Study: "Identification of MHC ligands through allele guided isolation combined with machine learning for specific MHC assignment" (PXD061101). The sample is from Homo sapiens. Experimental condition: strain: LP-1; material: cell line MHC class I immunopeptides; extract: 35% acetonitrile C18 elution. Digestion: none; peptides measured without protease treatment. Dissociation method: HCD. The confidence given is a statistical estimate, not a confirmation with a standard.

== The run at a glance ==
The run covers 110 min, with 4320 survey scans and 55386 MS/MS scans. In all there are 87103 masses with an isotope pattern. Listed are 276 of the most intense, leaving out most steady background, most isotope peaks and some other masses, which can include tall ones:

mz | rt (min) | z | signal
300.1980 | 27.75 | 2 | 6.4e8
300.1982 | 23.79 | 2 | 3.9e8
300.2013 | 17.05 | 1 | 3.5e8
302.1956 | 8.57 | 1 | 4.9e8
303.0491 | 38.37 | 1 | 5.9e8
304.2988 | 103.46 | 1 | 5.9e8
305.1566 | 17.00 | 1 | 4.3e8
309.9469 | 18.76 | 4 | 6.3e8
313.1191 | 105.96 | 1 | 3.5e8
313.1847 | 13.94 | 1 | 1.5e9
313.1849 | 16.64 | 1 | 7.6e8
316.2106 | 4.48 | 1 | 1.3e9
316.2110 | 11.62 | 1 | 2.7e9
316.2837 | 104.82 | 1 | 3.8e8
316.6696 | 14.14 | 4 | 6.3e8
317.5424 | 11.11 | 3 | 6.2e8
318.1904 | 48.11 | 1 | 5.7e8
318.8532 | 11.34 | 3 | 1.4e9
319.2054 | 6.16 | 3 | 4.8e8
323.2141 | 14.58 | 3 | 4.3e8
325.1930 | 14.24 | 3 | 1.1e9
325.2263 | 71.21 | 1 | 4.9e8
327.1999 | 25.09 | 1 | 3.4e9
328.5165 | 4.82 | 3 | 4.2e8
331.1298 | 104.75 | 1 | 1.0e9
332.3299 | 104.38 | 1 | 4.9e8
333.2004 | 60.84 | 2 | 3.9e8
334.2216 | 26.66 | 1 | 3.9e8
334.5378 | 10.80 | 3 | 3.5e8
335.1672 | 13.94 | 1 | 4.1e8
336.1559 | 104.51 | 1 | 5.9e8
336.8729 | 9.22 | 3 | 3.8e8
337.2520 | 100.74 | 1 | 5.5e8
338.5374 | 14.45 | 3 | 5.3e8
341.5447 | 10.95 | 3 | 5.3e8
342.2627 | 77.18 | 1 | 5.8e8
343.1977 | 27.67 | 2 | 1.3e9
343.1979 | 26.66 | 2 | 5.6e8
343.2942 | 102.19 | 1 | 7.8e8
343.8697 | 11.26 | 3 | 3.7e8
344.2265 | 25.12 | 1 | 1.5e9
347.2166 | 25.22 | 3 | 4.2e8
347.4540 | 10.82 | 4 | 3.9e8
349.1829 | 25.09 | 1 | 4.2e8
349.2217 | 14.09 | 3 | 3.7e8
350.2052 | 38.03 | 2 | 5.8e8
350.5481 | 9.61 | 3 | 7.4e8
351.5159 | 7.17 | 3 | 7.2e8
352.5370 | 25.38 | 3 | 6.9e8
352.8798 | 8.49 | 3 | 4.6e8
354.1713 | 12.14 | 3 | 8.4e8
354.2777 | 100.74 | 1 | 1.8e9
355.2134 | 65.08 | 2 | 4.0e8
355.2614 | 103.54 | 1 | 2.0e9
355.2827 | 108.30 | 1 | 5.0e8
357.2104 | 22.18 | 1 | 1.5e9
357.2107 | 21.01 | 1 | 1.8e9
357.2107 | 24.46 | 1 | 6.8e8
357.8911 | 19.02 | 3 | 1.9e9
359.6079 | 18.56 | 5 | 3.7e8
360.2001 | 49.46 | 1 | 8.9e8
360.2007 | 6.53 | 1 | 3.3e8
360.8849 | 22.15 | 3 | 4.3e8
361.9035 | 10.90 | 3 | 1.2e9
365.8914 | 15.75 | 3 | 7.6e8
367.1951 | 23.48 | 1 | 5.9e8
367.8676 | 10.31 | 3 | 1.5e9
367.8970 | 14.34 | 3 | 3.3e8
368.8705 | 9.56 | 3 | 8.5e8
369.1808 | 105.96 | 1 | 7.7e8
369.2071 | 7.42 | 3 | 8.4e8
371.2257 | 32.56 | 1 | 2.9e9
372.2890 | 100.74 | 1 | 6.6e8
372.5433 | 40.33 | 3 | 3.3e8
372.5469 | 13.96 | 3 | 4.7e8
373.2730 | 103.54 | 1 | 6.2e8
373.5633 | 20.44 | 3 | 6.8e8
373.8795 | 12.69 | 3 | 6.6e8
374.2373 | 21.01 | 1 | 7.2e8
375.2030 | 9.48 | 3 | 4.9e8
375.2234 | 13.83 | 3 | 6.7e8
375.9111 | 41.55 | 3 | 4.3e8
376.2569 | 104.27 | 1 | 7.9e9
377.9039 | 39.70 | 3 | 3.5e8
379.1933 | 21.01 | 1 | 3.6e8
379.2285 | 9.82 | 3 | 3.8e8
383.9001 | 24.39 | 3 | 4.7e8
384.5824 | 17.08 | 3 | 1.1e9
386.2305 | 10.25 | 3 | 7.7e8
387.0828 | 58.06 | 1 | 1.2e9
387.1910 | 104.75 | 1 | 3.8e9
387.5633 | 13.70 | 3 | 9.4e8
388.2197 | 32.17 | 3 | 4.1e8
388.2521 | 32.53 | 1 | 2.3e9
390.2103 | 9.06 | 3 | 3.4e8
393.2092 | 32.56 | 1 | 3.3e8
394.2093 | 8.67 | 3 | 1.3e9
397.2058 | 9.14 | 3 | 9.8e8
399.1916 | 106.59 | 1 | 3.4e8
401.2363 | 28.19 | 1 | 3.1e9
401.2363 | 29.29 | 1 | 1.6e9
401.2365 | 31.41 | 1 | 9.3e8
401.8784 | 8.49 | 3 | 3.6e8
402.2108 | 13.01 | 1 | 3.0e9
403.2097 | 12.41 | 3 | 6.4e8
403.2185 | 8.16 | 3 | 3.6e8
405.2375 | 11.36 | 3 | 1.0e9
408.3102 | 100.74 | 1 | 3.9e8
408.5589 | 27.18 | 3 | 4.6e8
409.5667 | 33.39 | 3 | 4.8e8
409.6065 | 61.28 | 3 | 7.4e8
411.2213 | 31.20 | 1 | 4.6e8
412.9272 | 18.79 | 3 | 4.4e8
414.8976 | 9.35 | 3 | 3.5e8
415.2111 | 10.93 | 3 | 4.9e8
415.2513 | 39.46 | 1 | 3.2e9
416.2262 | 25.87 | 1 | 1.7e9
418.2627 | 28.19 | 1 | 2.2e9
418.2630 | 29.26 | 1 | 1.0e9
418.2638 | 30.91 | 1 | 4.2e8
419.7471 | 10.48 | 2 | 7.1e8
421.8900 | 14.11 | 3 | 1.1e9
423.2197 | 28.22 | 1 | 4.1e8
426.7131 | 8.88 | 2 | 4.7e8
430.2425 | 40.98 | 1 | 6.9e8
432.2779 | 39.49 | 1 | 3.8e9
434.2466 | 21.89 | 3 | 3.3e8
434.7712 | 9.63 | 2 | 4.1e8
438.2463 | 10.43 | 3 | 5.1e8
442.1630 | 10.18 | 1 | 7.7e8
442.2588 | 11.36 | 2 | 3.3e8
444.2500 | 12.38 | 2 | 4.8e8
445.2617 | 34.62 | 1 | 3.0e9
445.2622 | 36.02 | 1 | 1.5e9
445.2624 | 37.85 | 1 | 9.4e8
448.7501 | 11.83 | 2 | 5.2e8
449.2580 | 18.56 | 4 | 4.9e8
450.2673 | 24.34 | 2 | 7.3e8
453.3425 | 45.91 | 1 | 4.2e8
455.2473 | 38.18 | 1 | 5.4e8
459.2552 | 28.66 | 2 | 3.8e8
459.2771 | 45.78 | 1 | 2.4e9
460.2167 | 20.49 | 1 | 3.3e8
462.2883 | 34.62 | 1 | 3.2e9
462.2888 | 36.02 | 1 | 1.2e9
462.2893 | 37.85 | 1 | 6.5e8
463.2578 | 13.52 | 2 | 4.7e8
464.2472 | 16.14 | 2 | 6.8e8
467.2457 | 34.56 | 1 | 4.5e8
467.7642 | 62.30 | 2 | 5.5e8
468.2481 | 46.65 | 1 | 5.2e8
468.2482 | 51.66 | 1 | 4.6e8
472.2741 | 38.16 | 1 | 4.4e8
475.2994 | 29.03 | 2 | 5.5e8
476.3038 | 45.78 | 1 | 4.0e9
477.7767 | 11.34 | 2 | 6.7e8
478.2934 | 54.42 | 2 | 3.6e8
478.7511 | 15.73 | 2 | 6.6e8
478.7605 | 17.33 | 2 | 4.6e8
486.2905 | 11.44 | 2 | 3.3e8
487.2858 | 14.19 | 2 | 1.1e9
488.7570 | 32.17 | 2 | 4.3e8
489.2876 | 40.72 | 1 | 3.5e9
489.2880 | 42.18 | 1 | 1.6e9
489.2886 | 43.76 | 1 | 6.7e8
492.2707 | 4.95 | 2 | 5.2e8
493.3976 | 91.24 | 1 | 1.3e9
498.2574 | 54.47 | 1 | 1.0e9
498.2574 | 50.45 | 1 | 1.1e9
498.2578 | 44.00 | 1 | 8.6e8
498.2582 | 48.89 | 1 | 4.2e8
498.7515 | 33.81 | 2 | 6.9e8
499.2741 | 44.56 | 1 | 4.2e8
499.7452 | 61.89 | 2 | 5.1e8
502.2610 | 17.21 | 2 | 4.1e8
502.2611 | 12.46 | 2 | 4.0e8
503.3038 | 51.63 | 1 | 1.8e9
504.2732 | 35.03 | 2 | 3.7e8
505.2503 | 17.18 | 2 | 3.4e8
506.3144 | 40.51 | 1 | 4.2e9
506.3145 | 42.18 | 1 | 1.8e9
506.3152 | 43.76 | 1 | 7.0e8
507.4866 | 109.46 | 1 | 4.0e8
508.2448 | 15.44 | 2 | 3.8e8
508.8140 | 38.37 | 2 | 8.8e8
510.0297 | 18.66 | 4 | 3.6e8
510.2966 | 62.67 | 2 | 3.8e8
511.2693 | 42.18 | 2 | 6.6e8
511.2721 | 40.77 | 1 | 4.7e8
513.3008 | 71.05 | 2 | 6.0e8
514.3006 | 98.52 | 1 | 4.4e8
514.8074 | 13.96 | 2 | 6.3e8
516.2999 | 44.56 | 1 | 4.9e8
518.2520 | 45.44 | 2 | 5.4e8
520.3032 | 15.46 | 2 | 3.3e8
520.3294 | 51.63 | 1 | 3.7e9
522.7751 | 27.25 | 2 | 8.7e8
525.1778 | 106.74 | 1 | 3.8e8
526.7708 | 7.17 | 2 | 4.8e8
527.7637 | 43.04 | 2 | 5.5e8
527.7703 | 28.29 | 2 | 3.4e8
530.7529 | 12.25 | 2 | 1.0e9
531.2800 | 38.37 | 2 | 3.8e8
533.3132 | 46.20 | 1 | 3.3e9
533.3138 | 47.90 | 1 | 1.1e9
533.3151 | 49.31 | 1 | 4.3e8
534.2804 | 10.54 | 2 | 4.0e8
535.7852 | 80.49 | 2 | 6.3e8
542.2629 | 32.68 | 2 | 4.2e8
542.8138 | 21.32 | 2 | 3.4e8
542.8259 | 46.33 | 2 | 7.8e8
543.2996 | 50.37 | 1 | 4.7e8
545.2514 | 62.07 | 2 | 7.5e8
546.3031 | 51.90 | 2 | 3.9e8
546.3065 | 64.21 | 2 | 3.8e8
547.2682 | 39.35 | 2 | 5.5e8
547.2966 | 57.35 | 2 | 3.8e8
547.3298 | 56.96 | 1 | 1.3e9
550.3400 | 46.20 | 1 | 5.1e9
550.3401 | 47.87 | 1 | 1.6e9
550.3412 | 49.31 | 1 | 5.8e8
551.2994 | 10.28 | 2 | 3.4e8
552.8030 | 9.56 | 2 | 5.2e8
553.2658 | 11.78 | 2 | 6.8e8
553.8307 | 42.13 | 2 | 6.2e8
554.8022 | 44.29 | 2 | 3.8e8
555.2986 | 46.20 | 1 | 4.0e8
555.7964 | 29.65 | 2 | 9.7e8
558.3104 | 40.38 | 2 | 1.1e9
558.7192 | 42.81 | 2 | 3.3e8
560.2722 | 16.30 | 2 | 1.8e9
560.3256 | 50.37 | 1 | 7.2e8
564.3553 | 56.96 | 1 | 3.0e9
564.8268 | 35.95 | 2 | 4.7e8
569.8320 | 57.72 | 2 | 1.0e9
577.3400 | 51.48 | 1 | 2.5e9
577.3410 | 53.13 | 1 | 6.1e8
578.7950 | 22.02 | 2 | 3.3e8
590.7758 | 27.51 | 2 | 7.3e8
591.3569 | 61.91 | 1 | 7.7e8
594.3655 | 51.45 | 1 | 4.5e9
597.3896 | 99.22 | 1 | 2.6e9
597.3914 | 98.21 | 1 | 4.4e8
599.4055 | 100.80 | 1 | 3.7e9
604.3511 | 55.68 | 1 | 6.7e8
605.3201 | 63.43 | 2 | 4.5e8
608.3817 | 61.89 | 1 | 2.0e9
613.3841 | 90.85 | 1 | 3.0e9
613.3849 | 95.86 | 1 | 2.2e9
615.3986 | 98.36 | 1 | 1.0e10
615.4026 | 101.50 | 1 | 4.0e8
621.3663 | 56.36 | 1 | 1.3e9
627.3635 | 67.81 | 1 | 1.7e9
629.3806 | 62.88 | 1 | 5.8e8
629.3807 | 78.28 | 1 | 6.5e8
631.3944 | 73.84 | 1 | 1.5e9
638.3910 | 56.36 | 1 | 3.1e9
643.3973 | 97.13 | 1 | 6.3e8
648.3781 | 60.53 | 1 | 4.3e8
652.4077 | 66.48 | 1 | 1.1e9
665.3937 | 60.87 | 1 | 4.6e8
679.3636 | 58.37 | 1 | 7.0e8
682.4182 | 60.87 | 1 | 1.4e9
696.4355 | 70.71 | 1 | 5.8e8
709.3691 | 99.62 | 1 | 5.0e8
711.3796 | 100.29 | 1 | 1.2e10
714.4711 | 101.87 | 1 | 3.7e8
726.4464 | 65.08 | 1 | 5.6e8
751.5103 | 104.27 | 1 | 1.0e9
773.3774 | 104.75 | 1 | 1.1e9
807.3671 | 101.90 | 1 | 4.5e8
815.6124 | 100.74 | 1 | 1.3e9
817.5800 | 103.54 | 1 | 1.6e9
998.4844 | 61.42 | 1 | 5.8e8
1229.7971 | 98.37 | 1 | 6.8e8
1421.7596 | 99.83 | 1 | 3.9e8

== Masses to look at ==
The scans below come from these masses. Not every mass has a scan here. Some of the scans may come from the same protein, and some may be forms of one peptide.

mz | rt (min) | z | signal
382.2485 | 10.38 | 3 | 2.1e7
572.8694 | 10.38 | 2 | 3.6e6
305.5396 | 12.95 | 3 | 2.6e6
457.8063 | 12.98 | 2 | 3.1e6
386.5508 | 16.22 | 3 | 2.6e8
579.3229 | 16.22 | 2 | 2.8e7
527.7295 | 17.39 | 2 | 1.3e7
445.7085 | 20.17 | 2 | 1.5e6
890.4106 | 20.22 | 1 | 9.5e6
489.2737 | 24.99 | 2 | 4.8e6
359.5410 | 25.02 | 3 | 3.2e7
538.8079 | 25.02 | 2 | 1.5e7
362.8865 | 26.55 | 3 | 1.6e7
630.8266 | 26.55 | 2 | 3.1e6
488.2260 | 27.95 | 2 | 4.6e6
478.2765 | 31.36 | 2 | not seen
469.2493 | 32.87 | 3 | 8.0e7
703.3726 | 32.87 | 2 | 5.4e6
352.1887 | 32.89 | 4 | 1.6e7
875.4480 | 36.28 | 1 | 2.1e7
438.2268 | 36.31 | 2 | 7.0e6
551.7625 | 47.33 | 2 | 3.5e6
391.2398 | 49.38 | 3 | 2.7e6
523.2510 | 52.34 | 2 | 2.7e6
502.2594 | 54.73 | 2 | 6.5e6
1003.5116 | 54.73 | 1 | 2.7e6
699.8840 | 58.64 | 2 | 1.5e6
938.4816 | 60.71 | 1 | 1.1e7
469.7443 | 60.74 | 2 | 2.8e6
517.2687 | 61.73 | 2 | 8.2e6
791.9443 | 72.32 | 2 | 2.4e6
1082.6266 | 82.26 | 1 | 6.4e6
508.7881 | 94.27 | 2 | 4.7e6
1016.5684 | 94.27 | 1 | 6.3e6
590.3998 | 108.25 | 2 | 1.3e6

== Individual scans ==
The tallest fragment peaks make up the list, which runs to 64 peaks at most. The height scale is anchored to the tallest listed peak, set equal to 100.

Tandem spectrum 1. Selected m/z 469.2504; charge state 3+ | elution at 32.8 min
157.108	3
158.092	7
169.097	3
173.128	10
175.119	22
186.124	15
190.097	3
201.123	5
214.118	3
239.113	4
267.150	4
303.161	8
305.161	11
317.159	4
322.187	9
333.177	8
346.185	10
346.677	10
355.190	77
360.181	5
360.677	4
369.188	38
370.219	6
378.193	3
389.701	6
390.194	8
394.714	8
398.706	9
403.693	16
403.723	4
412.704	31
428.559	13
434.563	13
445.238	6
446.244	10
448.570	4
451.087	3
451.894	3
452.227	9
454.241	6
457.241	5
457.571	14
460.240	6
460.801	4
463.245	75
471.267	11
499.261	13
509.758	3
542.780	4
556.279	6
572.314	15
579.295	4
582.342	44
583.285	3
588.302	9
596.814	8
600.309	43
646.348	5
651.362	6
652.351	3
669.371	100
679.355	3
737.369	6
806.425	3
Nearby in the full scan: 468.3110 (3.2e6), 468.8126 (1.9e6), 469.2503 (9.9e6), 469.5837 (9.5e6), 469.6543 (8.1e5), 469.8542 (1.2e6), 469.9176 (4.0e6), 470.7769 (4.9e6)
What each peak is:
ion	m/z
y1+	175.119
y2+	322.187
y4+	582.342
y5+	669.371
y6+	806.425
y7++	454.241
y9++	596.814
y10++	646.348
b2+	214.118
b3+	370.219
b4+	499.261
b5+	600.309
b6+	737.369
b6++	369.188
b7++	412.704
b9++	542.780
y1-H2O+	157.108
y1-NH3+	158.092
y2-NH3+	305.161
y3-NH3+	452.227
y5-H2O+	651.362
y5-NH3+	652.351
y6-H2O++	394.714
y7-H2O++	445.238
y8-H2O++	509.758
y9-NH3++	588.302
b5-NH3+	583.285
b6-H2O++	360.181
b6-NH3++	360.677
b8-H2O++	460.240
a2+	186.124
a4+	471.267
a5+	572.314
p-H2O+++	463.245
int(SL-CO)	173.128
int(SL)	201.123
int(TH)	239.113
ID: NVRETHSLFFR, confident

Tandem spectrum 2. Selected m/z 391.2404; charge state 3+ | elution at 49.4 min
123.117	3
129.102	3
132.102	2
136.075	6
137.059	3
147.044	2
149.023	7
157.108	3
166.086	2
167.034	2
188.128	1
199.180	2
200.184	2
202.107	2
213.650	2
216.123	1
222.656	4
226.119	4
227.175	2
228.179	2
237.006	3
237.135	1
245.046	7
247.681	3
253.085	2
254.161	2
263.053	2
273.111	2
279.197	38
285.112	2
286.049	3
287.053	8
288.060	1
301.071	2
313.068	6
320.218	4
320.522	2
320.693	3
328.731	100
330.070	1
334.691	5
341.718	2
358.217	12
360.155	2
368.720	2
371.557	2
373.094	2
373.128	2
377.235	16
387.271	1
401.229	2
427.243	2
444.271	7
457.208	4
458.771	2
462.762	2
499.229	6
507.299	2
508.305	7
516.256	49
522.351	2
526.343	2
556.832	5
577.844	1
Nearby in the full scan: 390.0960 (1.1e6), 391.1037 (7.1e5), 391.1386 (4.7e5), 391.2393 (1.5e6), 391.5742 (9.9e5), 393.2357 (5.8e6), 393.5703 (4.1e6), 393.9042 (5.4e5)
What each peak is:
ion	m/z
y3+	387.271
y5++	328.731
y8++	508.305
b2+	254.161
b3+	401.229
b4+	516.256
y4-NH3+	526.343
y5-NH3++	320.218
b2-NH3+	237.135
b4-NH3+	499.229
b7-NH3++	462.762
int(PFD)	360.155
ID: RPFDLRRIV, confident

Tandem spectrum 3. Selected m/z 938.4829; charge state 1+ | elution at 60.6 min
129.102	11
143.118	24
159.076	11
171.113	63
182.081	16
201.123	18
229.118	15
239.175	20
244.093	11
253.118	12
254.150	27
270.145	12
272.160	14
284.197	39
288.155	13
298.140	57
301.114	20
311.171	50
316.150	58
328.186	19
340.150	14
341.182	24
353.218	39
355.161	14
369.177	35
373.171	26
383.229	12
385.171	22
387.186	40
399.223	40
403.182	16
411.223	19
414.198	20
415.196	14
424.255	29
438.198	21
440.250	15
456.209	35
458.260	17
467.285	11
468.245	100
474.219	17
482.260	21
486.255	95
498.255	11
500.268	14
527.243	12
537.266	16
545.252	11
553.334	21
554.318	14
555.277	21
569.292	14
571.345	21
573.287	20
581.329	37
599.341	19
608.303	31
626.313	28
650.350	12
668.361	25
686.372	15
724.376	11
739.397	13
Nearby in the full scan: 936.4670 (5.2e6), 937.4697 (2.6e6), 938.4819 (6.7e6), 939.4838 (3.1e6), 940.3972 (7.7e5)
What each peak is:
ion	m/z
y1+	182.081
y2+	253.118
y3+	340.150
b2+	171.113
b3+	284.197
b4+	399.223
b5+	486.255
b6+	599.341
b7+	686.372
b5-H2O+	468.245
b6-H2O+	581.329
b7-H2O+	668.361
b8-H2O+	739.397
a2+	143.118
a5+	458.260
a6+	571.345
int(LSA-H2O)	254.150
int(SLS-H2O)	270.145
int(LSA)	272.160
int(SLS)	288.155
int(IDS-H2O)	298.140
int(IDS)	316.150
int(VID)	328.186
int(DSLS)	403.182
ID: AVIDSLSAY, confident

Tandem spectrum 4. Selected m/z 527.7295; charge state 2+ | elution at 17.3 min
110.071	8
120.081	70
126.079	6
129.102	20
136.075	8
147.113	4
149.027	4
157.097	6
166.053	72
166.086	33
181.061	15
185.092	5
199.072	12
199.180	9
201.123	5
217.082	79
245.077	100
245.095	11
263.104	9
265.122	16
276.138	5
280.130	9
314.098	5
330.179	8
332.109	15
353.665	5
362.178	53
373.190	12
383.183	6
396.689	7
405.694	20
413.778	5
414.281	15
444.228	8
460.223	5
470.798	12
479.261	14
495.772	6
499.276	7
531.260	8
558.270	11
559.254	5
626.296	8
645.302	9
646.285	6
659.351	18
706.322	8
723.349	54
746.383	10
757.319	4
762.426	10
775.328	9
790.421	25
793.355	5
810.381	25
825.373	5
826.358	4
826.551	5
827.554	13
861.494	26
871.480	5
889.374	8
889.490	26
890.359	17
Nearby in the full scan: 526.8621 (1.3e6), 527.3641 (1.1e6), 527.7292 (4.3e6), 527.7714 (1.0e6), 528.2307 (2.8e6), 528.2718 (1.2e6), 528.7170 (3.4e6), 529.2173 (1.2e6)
What each peak is:
ion	m/z
y1+	166.086
y2+	280.130
y4+	479.261
y5+	626.296
y6+	723.349
y6++	362.178
y7+	810.381
y7++	405.694
b2+	245.077
b3+	332.109
b7+	775.328
b8+	889.374
y2-NH3+	263.104
y6-CH4SO+	659.351
y6-NH3+	706.322
y6-CH4SO++	330.179
y6-NH3++	353.665
y7-CH4SO+	746.383
y7-NH3+	793.355
y7-H2O++	396.689
b3-H2O+	314.098
b7-H2O+	757.319
b8-CH4SO+	825.373
a2+	217.082
int(SP-CO)	157.097
int(SP)	185.092
int(PM(ox))	245.095
int(M(ox)K)	276.138
int(PM(ox)K)	373.190
int(PM(ox)KA)	444.228
int(SPM(ox)K)	460.223
int(PM(ox)KAN)	558.270
Imm-F	120.081
ID: DESPM(ox)KANF, confident

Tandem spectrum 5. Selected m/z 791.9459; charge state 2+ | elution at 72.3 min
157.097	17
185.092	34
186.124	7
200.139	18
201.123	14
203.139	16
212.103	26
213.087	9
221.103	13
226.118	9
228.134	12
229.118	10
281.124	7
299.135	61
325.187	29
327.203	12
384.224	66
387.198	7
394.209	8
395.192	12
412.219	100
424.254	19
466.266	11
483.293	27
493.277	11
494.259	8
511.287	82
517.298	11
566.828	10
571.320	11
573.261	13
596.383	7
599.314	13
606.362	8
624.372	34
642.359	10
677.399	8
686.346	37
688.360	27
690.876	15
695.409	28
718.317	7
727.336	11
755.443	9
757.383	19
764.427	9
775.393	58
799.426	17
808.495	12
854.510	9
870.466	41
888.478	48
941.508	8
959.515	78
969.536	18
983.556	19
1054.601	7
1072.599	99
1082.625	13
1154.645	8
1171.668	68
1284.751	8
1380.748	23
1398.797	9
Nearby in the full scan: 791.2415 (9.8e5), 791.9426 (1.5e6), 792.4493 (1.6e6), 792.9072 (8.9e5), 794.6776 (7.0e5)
What each peak is:
ion	m/z
y2+	203.139
y5+	517.298
y7+	688.360
y8+	775.393
y9+	888.478
y10+	959.515
y11+	1072.599
y12+	1171.668
y13+	1284.751
y14+	1398.797
b2+	185.092
b3+	299.135
b4+	412.219
b5+	511.287
b6+	624.372
b7+	695.409
b8+	808.495
b14+	1380.748
b14++	690.876
y8-H2O+	757.383
y9-H2O+	870.466
y10-H2O+	941.508
y12-NH3+	1154.645
b3-H2O+	281.124
b4-H2O+	394.209
b4-NH3+	395.192
b5-H2O+	493.277
b5-NH3+	494.259
b6-H2O+	606.362
b7-H2O+	677.399
a2+	157.097
a4+	384.224
a5+	483.293
int(KA)	200.139
int(LS)	201.123
int(PN)	212.103
int(NI)	228.134
int(DL)	229.118
int(PNI)	325.187
int(NIV)	327.203
int(SGNK)	387.198
int(PNIV)	424.254
ID: SPNIVIALSGNKADLA, confident

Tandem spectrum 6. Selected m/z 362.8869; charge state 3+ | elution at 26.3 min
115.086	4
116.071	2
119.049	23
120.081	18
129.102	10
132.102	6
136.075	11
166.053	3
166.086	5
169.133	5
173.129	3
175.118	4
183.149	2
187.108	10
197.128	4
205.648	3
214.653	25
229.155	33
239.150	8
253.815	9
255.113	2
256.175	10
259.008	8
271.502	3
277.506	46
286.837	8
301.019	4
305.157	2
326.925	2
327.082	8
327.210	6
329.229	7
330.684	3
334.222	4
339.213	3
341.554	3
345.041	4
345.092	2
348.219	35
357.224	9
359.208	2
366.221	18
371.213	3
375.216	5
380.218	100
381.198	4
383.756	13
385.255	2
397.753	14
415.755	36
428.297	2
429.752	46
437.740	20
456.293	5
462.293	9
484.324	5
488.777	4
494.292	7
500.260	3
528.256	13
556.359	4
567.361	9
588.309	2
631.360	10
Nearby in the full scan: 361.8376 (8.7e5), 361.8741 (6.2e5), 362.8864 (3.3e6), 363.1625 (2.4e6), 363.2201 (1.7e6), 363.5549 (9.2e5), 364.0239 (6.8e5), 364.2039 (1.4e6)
What each peak is:
ion	m/z
y1+	132.102
y2+	229.155
y4+	484.324
y5+	631.360
y8++	494.292
b2+	256.175
b3+	357.224
b4+	456.293
b6++	380.218
b7++	429.752
y5-CH4SO+	567.361
y8-CH4SO++	462.293
b2-NH3+	239.150
b2-NH3++	120.081
b3-H2O+	339.213
b6-H2O++	371.213
a3+	329.229
a4+	428.297
p-CH4SO+++	341.554
ID: VRTVM(ox)RVPL, confident

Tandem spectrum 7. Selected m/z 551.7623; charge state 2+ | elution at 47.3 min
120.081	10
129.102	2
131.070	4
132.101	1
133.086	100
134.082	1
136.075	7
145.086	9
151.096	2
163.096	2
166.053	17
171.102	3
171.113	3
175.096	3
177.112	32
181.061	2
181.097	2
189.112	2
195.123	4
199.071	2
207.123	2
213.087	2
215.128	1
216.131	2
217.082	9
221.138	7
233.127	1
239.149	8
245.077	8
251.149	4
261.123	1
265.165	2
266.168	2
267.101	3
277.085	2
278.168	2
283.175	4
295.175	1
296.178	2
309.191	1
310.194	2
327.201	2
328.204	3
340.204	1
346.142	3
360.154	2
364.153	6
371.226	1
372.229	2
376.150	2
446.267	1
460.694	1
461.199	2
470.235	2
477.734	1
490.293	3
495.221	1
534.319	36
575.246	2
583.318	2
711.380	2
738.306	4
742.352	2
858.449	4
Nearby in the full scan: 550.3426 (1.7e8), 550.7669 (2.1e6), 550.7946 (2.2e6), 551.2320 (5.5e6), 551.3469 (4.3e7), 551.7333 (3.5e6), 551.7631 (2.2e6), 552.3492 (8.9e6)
What each peak is:
ion	m/z
y4+	470.235
y5+	583.318
y6+	711.380
y7+	858.449
b2+	245.077
a2+	217.082
a3+	364.153
Imm-F	120.081
ID: DEFQLHTNV, fairly confident

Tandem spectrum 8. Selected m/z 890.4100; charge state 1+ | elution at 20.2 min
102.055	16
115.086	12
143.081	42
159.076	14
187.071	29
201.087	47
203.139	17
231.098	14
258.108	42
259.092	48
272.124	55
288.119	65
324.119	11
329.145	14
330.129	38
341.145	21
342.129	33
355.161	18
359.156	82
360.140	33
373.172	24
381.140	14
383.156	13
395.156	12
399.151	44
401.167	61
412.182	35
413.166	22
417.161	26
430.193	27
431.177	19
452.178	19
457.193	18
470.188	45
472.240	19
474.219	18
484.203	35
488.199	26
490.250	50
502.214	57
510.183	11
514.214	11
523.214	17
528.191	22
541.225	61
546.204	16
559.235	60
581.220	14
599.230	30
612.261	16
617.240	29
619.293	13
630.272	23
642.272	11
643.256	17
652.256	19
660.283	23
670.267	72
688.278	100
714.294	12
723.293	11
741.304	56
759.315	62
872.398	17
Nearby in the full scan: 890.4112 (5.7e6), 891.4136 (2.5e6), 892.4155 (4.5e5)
What each peak is:
ion	m/z
y2+	203.139
y5+	490.250
y6+	619.293
b2+	143.081
b3+	272.124
b4+	401.167
b5+	502.214
b6+	559.235
b7+	688.278
b8+	759.315
y5-H2O+	472.240
b4-H2O+	383.156
b5-H2O+	484.203
b6-H2O+	541.225
b7-H2O+	670.267
b8-H2O+	741.304
a2+	115.086
a4+	373.172
a5+	474.219
a7+	660.283
p-H2O+	872.398
int(TG)	159.076
int(GE)	187.071
int(AE)	201.087
int(ET)	231.098
int(GEA)	258.108
int(EE)	259.092
int(ETG)	288.119
int(AEE)	330.129
int(EET-H2O)	342.129
int(TGEA)	359.156
int(EET)	360.140
int(EETG)	417.161
int(AEET)	431.177
Imm-E	102.055
ID: AAEETGEAL, confident

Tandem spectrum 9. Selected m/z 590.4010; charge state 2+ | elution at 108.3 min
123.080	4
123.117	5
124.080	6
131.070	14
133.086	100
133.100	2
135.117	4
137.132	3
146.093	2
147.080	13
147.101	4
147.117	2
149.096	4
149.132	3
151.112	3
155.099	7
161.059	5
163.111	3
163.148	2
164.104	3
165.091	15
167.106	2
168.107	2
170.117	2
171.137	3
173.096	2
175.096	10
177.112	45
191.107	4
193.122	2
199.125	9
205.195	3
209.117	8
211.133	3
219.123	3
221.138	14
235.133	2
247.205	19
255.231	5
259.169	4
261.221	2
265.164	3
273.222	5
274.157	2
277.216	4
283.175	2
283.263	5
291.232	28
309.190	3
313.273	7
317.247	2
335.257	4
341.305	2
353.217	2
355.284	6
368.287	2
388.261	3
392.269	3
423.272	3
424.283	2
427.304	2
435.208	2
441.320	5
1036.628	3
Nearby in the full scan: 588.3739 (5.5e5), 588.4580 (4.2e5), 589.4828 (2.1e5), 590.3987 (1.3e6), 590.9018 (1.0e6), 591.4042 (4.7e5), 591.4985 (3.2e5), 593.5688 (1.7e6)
What each peak is: none made
ID: no reliable match

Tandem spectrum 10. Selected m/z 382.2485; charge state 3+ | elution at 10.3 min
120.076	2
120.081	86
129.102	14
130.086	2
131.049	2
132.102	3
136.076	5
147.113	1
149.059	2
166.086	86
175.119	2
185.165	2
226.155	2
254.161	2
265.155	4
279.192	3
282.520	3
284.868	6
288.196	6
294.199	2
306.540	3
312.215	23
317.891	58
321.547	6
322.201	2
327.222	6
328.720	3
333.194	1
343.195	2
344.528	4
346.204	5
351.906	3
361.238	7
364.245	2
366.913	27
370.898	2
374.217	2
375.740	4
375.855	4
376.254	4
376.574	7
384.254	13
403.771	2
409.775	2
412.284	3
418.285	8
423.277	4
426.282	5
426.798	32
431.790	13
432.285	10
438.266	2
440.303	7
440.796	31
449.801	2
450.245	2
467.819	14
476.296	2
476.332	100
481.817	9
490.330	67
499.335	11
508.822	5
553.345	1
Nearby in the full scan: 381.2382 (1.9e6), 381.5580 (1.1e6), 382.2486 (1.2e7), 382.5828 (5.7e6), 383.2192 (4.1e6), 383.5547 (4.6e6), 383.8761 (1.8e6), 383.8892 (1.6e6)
What each peak is:
ion	m/z
y1+	166.086
y2+	265.155
y8++	508.822
b2+	226.155
b6++	384.254
b7++	440.796
b8++	490.330
b3-H2O+	364.245
b6-NH3++	375.740
b7-H2O++	431.790
b7-NH3++	432.285
b8-NH3++	481.817
p-NH3+++	376.574
int(PR)	254.161
int(RTKL)	499.335
Imm-F	120.081
ID: KPRRTKLVF, confident

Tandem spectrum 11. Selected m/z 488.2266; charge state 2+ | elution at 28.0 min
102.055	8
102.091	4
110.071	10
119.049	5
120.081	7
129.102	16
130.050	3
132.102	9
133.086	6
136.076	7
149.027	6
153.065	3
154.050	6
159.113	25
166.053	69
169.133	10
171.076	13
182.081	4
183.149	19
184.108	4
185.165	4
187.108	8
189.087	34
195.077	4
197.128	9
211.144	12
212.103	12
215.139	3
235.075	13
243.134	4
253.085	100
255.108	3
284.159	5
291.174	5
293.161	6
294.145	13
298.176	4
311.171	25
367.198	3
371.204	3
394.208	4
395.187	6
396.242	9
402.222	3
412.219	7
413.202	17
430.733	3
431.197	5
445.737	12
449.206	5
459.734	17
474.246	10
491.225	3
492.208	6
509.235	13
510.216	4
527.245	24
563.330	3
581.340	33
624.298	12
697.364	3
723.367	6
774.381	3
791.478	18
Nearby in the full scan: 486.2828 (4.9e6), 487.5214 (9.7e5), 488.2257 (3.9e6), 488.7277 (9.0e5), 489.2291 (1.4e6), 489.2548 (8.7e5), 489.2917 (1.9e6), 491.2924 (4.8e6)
What each peak is:
ion	m/z
y1+	166.053
y2+	253.085
y4+	449.206
b2+	212.103
b3+	311.171
b4+	412.219
b5+	527.245
b6+	624.298
b7+	723.367
y1-CH4SO+	102.055
y2-CH4SO+	189.087
y2-H2O+	235.075
y4-H2O+	431.197
b2-NH3+	195.077
b3-H2O+	293.161
b3-NH3+	294.145
b4-H2O+	394.208
b5-H2O+	509.235
b5-NH3+	510.216
a2+	184.108
int(VS-CO)	159.113
int(PV-CO)	169.133
int(VS)	187.108
int(PV)	197.128
int(PVS)	284.159
int(PVT)	298.176
int(PVTD)	413.202
ID: NPVTDPVSM(ox), confident

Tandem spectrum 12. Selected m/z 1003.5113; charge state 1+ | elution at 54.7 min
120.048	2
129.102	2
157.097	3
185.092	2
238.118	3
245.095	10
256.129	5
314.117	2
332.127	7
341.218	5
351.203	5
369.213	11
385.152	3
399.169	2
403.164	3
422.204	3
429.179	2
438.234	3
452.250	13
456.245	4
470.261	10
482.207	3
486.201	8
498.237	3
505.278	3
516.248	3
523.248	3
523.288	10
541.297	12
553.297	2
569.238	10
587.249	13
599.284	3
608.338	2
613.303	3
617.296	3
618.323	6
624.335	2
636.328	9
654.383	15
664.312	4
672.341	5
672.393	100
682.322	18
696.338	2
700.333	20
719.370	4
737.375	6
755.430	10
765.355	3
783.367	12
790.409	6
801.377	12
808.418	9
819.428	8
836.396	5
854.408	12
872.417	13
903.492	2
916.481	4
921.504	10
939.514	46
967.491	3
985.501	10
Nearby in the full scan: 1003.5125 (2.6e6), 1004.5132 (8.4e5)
What each peak is:
ion	m/z
y7+	672.393
y8+	819.428
y9+	916.481
b2+	185.092
b3+	332.127
b4+	429.179
b5+	486.201
b6+	587.249
b7+	700.333
b8+	801.377
b9+	872.417
y7-H2O+	654.383
y8-CH4SO+	755.430
b5-CH4SO+	422.204
b6-CH4SO+	523.248
b6-H2O+	569.238
b7-H2O+	682.322
b8-H2O+	783.367
b9-CH4SO+	808.418
b9-H2O+	854.408
a2+	157.097
a7+	672.341
p-CH4SO+	939.514
p-H2O+	985.501
int(PGT-H2O)	238.118
int(PM(ox))	245.095
int(PGT)	256.129
int(PGTL)	369.213
int(PM(ox)PG)	399.169
int(M(ox)PGT)	403.164
int(PGTLT)	470.261
int(PGTLTA)	541.297
int(PM(ox)PGTL)	613.303
ID: SPM(ox)PGTLTAL, confident

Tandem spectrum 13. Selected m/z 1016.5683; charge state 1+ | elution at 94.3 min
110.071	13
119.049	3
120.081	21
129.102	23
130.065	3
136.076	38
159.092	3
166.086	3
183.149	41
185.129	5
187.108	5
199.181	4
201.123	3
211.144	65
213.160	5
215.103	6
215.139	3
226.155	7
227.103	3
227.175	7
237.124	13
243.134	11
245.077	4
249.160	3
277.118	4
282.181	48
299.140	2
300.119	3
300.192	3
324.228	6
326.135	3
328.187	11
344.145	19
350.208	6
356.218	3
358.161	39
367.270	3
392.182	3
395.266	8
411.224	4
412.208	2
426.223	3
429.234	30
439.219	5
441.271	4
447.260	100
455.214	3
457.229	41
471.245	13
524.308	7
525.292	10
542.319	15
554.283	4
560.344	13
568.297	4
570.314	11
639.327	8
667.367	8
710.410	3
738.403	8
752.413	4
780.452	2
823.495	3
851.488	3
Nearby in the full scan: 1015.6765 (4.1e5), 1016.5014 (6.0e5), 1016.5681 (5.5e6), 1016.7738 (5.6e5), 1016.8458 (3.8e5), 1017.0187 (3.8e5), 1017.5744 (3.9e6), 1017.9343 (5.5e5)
What each peak is:
ion	m/z
y1+	166.086
y2+	237.124
y3+	350.208
y4+	447.260
y5+	560.344
b2+	243.134
b3+	358.161
b4+	457.229
b5+	570.314
b6+	667.367
b7+	780.452
b8+	851.488
b4-H2O+	439.219
a2+	215.139
a4+	429.234
a5+	542.319
a8+	823.495
int(PLA)	282.181
int(LPL)	324.228
int(EDV-H2O)	326.135
int(DVL)	328.187
int(EDV)	344.145
int(LPLA)	395.266
Imm-F	120.081
ID: LEDVLPLAF, confident

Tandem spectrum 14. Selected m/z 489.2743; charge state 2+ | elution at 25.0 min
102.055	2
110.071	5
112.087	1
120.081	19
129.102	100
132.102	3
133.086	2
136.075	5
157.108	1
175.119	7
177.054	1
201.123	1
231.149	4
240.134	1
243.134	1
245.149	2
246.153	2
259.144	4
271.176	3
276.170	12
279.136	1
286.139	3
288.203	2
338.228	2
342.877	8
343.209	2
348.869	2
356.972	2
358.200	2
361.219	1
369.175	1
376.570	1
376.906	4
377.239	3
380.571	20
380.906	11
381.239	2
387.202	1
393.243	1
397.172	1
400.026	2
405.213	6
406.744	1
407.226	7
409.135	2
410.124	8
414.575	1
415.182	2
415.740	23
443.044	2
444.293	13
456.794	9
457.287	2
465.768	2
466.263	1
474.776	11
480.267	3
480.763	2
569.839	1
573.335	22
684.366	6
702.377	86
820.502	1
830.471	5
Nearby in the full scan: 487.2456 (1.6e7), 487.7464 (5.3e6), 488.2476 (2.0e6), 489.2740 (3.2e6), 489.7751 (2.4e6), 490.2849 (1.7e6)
What each peak is:
ion	m/z
y1+	175.119
y2+	288.203
y4+	444.293
y5+	573.335
y6+	702.377
y7+	830.471
y7++	415.740
b2+	276.170
b3+	405.213
y1-H2O+	157.108
y2-NH3+	271.176
y6-H2O+	684.366
y7-NH3++	407.226
b2-NH3+	259.144
b3-H2O+	387.202
p-H2O++	480.267
p-NH3++	480.763
int(EGV)	286.139
int(EEGV)	415.182
Imm-E	102.055
Imm-R-NH3	112.087
Imm-F	120.081
ID: FKEEGVLR, fairly confident

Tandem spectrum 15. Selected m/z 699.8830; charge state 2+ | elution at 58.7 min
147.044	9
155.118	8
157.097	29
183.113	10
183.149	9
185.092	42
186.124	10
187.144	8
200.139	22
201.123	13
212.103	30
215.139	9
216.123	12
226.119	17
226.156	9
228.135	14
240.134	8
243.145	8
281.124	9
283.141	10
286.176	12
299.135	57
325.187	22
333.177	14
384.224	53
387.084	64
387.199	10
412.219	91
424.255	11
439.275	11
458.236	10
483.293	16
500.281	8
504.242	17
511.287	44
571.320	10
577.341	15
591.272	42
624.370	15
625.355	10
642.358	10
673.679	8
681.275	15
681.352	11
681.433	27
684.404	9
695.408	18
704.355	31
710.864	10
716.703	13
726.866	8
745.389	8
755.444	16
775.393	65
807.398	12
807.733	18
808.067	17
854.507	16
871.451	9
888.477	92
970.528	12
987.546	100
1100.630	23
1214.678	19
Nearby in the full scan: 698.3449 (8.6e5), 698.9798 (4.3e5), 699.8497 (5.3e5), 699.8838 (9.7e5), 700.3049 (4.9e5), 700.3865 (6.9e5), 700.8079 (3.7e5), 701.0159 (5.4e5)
Against scan 5, the neutral mass is about 184.13 Da lighter. Shared peaks include that scan's b2+, b3+, b4+, b5+, b6+ and b7+. Shifted by that mass: scan 5's y5+ to 333.177 (y3+ here), y7+ to 504.242 (y5+ here), y8+ to 591.272 (y6+ here), y9+ to 704.355 (y7+ here), y10+ to 775.393 (y8+ here).
What each peak is:
ion	m/z
y3+	333.177
y5+	504.242
y6+	591.272
y7+	704.355
y8+	775.393
y9+	888.477
y10+	987.546
y11+	1100.630
y12+	1214.678
b2+	185.092
b3+	299.135
b4+	412.219
b5+	511.287
b6+	624.370
b7+	695.408
y9-NH3+	871.451
y10-NH3+	970.528
b3-H2O+	281.124
a2+	157.097
a4+	384.224
a5+	483.293
int(LS-H2O)	183.113
int(KA)	200.139
int(LS)	201.123
int(PN)	212.103
int(NI)	228.135
int(NK)	243.145
int(PNI)	325.187
int(SGNK)	387.199
int(PNIV)	424.255
ID: SPNIVIALSGNKAD, confident

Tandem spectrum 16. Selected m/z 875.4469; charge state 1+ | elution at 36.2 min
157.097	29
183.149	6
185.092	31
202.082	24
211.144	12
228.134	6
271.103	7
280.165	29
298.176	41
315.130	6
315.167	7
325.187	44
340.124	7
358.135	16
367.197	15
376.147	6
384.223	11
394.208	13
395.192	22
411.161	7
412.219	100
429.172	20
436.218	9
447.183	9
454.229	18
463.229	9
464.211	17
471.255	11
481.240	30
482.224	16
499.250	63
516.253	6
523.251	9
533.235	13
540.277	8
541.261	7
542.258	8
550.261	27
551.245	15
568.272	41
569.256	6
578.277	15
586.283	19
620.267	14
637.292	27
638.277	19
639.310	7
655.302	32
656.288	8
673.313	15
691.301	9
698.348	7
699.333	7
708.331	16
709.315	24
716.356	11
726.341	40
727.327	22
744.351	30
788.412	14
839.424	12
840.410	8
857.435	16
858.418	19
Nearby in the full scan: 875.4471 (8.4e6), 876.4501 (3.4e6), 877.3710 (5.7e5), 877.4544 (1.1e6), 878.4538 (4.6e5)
What each peak is:
ion	m/z
y6+	578.277
y8+	788.412
b2+	185.092
b3+	298.176
b4+	412.219
b5+	499.250
b6+	586.283
b7+	673.313
b8+	744.351
b4-H2O+	394.208
b4-NH3+	395.192
b5-H2O+	481.240
b5-NH3+	482.224
b6-H2O+	568.272
b6-NH3+	569.256
b7-H2O+	655.302
b7-NH3+	656.288
b8-H2O+	726.341
b8-NH3+	727.327
a2+	157.097
a4+	384.223
a5+	471.255
a8+	716.356
p-H2O+	857.435
p-NH3+	858.418
int(PL-CO)	183.149
int(NS)	202.082
int(PL)	211.144
int(LN)	228.134
int(LNS)	315.167
int(PLN)	325.187
int(NSSS)	376.147
ID: SPLNSSSAL, confident

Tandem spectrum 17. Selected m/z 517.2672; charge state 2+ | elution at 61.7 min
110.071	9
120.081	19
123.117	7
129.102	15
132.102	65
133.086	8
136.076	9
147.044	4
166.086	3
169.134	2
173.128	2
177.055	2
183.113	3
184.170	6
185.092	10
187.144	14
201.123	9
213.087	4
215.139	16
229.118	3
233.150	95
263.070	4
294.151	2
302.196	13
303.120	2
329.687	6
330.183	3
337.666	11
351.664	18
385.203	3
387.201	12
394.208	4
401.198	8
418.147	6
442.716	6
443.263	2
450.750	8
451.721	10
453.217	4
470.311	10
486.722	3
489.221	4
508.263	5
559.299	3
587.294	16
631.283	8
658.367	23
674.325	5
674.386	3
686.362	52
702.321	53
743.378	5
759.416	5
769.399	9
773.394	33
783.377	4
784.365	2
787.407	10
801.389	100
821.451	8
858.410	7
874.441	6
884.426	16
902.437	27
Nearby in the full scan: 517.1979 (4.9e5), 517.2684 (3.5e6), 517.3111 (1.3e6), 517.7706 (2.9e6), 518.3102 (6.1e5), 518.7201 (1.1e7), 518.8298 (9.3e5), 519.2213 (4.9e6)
What each peak is:
ion	m/z
y1+	132.102
y2+	233.150
y6+	674.386
y7+	821.451
b2+	213.087
b5+	631.283
b6+	702.321
b6++	351.664
b7+	801.389
b7++	401.198
b8+	902.437
b8++	451.721
y2-H2O+	215.139
y8-H2O++	450.750
b7-H2O+	783.377
b7-NH3+	784.365
b8-H2O+	884.426
b8-H2O++	442.716
a2+	185.092
a6+	674.325
a7+	773.394
a8+	874.441
p-H2O++	508.263
int(VT-CO)	173.128
int(VT-H2O)	183.113
int(VT)	201.123
int(PFRDA)	587.294
int(PFRDAV)	686.362
Imm-F	120.081
ID: DPFRDAVTL, confident

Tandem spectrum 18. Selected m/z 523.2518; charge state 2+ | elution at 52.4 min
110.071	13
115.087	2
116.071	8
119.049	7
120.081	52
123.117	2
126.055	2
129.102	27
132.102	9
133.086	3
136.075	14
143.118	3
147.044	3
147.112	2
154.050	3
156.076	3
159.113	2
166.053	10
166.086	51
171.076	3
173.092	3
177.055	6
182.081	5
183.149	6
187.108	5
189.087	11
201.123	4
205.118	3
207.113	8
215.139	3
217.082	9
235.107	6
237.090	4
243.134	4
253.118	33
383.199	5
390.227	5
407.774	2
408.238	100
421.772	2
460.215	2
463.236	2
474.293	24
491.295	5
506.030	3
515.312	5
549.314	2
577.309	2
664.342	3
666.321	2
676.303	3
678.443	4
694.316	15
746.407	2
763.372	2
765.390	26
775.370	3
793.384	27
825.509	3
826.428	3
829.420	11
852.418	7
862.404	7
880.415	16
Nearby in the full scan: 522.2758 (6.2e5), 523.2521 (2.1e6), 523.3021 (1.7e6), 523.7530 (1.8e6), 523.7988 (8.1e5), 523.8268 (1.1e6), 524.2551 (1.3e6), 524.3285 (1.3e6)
What each peak is:
ion	m/z
y1+	166.086
y2+	253.118
y7+	829.420
b2+	217.082
b4+	460.215
b6+	694.316
b7+	793.384
b8+	880.415
y2-H2O+	235.107
b6-H2O+	676.303
b7-H2O+	775.370
b8-H2O+	862.404
a2+	189.087
a6+	666.321
a7+	765.390
a8+	852.418
Imm-F	120.081
ID: SESRFSVSF, confident

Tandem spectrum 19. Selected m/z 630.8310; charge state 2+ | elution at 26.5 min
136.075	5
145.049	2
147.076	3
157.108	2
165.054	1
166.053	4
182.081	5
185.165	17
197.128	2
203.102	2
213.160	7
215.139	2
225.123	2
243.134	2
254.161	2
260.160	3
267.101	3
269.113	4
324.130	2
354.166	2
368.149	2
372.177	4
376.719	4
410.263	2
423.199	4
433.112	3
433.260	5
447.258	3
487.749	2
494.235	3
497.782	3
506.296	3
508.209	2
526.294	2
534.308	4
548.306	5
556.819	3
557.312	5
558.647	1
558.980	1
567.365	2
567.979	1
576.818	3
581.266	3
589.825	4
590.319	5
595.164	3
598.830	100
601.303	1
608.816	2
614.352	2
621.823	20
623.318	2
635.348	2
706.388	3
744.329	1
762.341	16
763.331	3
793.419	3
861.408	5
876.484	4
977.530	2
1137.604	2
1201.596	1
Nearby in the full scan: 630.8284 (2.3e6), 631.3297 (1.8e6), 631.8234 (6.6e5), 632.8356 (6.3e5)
What each peak is:
ion	m/z
y1+	166.053
y2+	267.101
y3+	368.149
b2+	254.161
b3+	410.263
b7++	447.258
b8++	497.782
b9++	548.306
y2-CH4SO+	203.102
b7-NH3+	876.484
b8-NH3+	977.530
p-CH4SO++	598.830
p-H2O++	621.823
ID: RPRPSWITTM(ox), confident

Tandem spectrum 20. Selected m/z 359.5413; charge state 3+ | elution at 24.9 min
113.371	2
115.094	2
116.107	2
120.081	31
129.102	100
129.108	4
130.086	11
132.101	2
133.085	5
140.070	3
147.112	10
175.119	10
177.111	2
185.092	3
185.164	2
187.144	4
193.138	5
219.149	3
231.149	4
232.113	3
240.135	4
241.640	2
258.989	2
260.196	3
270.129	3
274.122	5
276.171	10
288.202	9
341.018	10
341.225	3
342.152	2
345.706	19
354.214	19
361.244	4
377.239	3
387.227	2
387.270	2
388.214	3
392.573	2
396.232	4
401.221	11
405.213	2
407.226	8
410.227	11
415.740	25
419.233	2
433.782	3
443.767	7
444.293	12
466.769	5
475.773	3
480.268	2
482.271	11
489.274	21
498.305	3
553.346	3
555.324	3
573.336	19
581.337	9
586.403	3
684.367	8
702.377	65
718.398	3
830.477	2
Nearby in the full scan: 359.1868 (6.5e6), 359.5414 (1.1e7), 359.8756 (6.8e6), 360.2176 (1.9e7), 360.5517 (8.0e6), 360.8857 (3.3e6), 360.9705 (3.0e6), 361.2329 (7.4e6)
Compared with scan 14, this peptide measures about 99.07 Da heavier. The peaks in common include scan 14's y1+, y2+, y4+, y5+, y6+, y7+ and y7++.
What each peak is:
ion	m/z
y1+	175.119
y2+	288.202
y3+	387.270
y4+	444.293
y5+	573.336
y6+	702.377
y7+	830.477
y7++	415.740
y8++	489.274
y5-H2O+	555.324
y6-H2O+	684.367
y7-NH3++	407.226
y8-H2O++	480.268
a2+	219.149
int(FKE)	405.213
Imm-F	120.081
ID: VFKEEGVLR, confident

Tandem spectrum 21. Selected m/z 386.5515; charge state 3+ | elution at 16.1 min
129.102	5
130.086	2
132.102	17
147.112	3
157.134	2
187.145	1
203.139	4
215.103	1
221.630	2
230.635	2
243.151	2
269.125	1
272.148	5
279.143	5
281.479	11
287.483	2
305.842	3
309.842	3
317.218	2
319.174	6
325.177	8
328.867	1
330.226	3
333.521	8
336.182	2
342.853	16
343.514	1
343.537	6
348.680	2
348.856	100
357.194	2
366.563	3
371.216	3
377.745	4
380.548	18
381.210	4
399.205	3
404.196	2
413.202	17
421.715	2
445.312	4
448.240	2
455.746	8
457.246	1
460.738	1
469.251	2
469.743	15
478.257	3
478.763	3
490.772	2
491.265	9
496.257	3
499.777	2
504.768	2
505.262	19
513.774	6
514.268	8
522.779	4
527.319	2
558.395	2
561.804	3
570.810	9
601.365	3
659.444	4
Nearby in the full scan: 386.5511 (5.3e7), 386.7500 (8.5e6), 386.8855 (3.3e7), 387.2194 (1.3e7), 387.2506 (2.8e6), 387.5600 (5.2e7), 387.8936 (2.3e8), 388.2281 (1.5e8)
What each peak is:
ion	m/z
y1+	132.102
y2+	203.139
y5+	601.365
y8+++	343.537
b3++	221.630
b4++	279.143
b5++	357.194
b6++	421.715
b7++	478.257
b8++	513.774
b2-NH3+	269.125
b5-NH3++	348.680
b6-NH3++	413.202
b7-H2O++	469.251
b7-NH3++	469.743
b8-H2O++	504.768
b8-NH3++	505.262
p-H2O+++	380.548
b7++ M+1	478.763
ID: ERRDRELAL, confident

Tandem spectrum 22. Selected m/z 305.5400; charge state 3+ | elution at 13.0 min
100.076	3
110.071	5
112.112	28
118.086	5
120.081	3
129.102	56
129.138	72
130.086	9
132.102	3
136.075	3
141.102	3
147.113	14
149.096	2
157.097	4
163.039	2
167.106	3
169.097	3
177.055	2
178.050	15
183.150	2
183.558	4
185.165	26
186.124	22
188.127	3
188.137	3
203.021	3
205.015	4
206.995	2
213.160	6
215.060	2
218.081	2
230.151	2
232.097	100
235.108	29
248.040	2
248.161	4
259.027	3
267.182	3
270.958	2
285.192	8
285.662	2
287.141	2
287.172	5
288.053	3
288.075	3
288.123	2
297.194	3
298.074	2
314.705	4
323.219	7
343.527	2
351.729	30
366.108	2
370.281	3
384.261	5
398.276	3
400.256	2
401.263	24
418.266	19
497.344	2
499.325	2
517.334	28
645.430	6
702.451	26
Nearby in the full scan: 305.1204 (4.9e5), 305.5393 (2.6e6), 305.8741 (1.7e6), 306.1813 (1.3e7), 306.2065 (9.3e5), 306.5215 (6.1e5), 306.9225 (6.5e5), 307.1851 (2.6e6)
What each peak is:
ion	m/z
y1+	147.113
y2+	248.161
y4+	418.266
y5+	517.334
y6+	645.430
y6++	323.219
y7+	702.451
y7++	351.729
y8++	401.263
b2+	213.160
b4+	398.276
b5+	497.344
y1-H2O+	129.102
y1-NH3+	130.086
y2-H2O+	230.151
y3-H2O+	287.172
y4-H2O+	400.256
y5-H2O+	499.325
y6-NH3++	314.705
a2+	185.165
a4+	370.281
int(VGK)	285.192
int(VGKV)	384.261
ID: IVGKVIGTK, confident

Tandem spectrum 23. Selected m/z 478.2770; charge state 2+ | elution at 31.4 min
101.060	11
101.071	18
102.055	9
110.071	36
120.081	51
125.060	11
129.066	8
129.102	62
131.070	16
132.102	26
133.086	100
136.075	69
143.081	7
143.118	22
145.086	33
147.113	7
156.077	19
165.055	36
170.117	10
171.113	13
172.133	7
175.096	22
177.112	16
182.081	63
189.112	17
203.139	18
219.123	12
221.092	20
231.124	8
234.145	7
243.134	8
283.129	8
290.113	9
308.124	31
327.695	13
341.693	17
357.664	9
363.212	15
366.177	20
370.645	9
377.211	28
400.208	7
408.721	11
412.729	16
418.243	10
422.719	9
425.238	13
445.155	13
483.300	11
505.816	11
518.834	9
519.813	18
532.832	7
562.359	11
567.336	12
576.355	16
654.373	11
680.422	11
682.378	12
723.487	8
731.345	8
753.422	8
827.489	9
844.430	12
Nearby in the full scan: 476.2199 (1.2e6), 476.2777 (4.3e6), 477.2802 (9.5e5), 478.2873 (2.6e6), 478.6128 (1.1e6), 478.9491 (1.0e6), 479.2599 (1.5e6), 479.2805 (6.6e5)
What each peak is:
ion	m/z
y1+	132.102
y2+	203.139
y5+	567.336
y6+	680.422
y7+	827.489
b2+	129.066
b6+	682.378
b6++	341.693
b7+	753.422
b7++	377.211
b8++	412.729
a2+	101.071
Imm-H	110.071
Imm-F	120.081
ID: GAFLRHAAL, confident

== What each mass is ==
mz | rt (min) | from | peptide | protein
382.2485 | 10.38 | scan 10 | KPRRTKLVF | AFF4
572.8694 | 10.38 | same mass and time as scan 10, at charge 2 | KPRRTKLVF | AFF4
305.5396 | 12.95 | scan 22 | IVGKVIGTK | MRPS17
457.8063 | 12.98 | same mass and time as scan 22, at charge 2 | IVGKVIGTK | MRPS17
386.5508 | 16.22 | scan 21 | ERRDRELAL | MYO6
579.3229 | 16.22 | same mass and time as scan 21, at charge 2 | ERRDRELAL | MYO6
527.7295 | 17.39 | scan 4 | DESPM(ox)KANF | SEC24A
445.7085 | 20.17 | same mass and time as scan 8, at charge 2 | AAEETGEAL | GNL3
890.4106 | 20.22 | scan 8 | AAEETGEAL | GNL3
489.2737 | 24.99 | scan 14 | FKEEGVLR | DDOST
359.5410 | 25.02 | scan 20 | VFKEEGVLR | DDOST
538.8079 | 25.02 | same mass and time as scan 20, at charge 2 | VFKEEGVLR | DDOST
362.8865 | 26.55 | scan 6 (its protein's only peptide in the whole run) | VRTVM(ox)RVPL | IER3IP1 (rests on one peptide)
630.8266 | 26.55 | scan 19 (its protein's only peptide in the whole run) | RPRPSWITTM(ox) | PRCP (rests on one peptide)
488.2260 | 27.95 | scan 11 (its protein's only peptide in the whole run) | NPVTDPVSM(ox) | GABPB2 (rests on one peptide)
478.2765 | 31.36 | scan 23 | GAFLRHAAL | NOB1
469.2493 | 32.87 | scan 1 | NVRETHSLFFR | DDOST
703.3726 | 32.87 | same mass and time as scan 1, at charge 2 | NVRETHSLFFR | DDOST
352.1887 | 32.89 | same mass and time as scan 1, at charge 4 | NVRETHSLFFR | DDOST
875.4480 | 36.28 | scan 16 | SPLNSSSAL | GNL3
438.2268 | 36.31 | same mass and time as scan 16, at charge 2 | SPLNSSSAL | GNL3
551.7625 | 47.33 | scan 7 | DEFQLHTNV | VDAC1
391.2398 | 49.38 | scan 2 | RPFDLRRIV | TMEM131
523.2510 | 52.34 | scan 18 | SESRFSVSF | MED1
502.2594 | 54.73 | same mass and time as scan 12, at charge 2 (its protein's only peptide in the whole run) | SPM(ox)PGTLTAL | RAD1 (rests on one peptide)
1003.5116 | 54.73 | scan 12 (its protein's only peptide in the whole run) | SPM(ox)PGTLTAL | RAD1 (rests on one peptide)
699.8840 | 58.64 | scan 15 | SPNIVIALSGNKAD | RAB5A
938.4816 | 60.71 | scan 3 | AVIDSLSAY | SEC24A
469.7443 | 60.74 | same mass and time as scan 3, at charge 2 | AVIDSLSAY | SEC24A
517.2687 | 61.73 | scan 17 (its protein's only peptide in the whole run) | DPFRDAVTL | TRIM35 (rests on one peptide)
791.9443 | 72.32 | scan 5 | SPNIVIALSGNKADLA | RAB5A
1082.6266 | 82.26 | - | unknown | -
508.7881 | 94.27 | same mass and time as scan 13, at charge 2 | LEDVLPLAF | HP1BP3
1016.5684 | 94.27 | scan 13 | LEDVLPLAF | HP1BP3
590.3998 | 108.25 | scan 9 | unknown | -

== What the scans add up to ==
- Scans 1, 14 and 20: 3 peptides of Dolichyl-diphosphooligosaccharide--protein glycosyltransferase 48 kDa subunit (DDOST, P39656). These scans cover residues 55-65 and 299-307 of its 456 residues.
- Scans 3 and 4: 2 peptides of Protein transport protein Sec24A (SEC24A, O95486). These scans cover residues 870-878 and 1057-1065 of its 1093 residues.
- Scans 5 and 15: 2 peptides of Ras-related protein Rab-5A (RAB5A, P20339). These scans cover residues 123-138 of its 215 residues.
- Scans 8 and 16: 2 peptides of Guanine nucleotide-binding protein-like 3 (GNL3, Q9BVP2). These scans cover residues 312-320 and 508-516 of its 549 residues.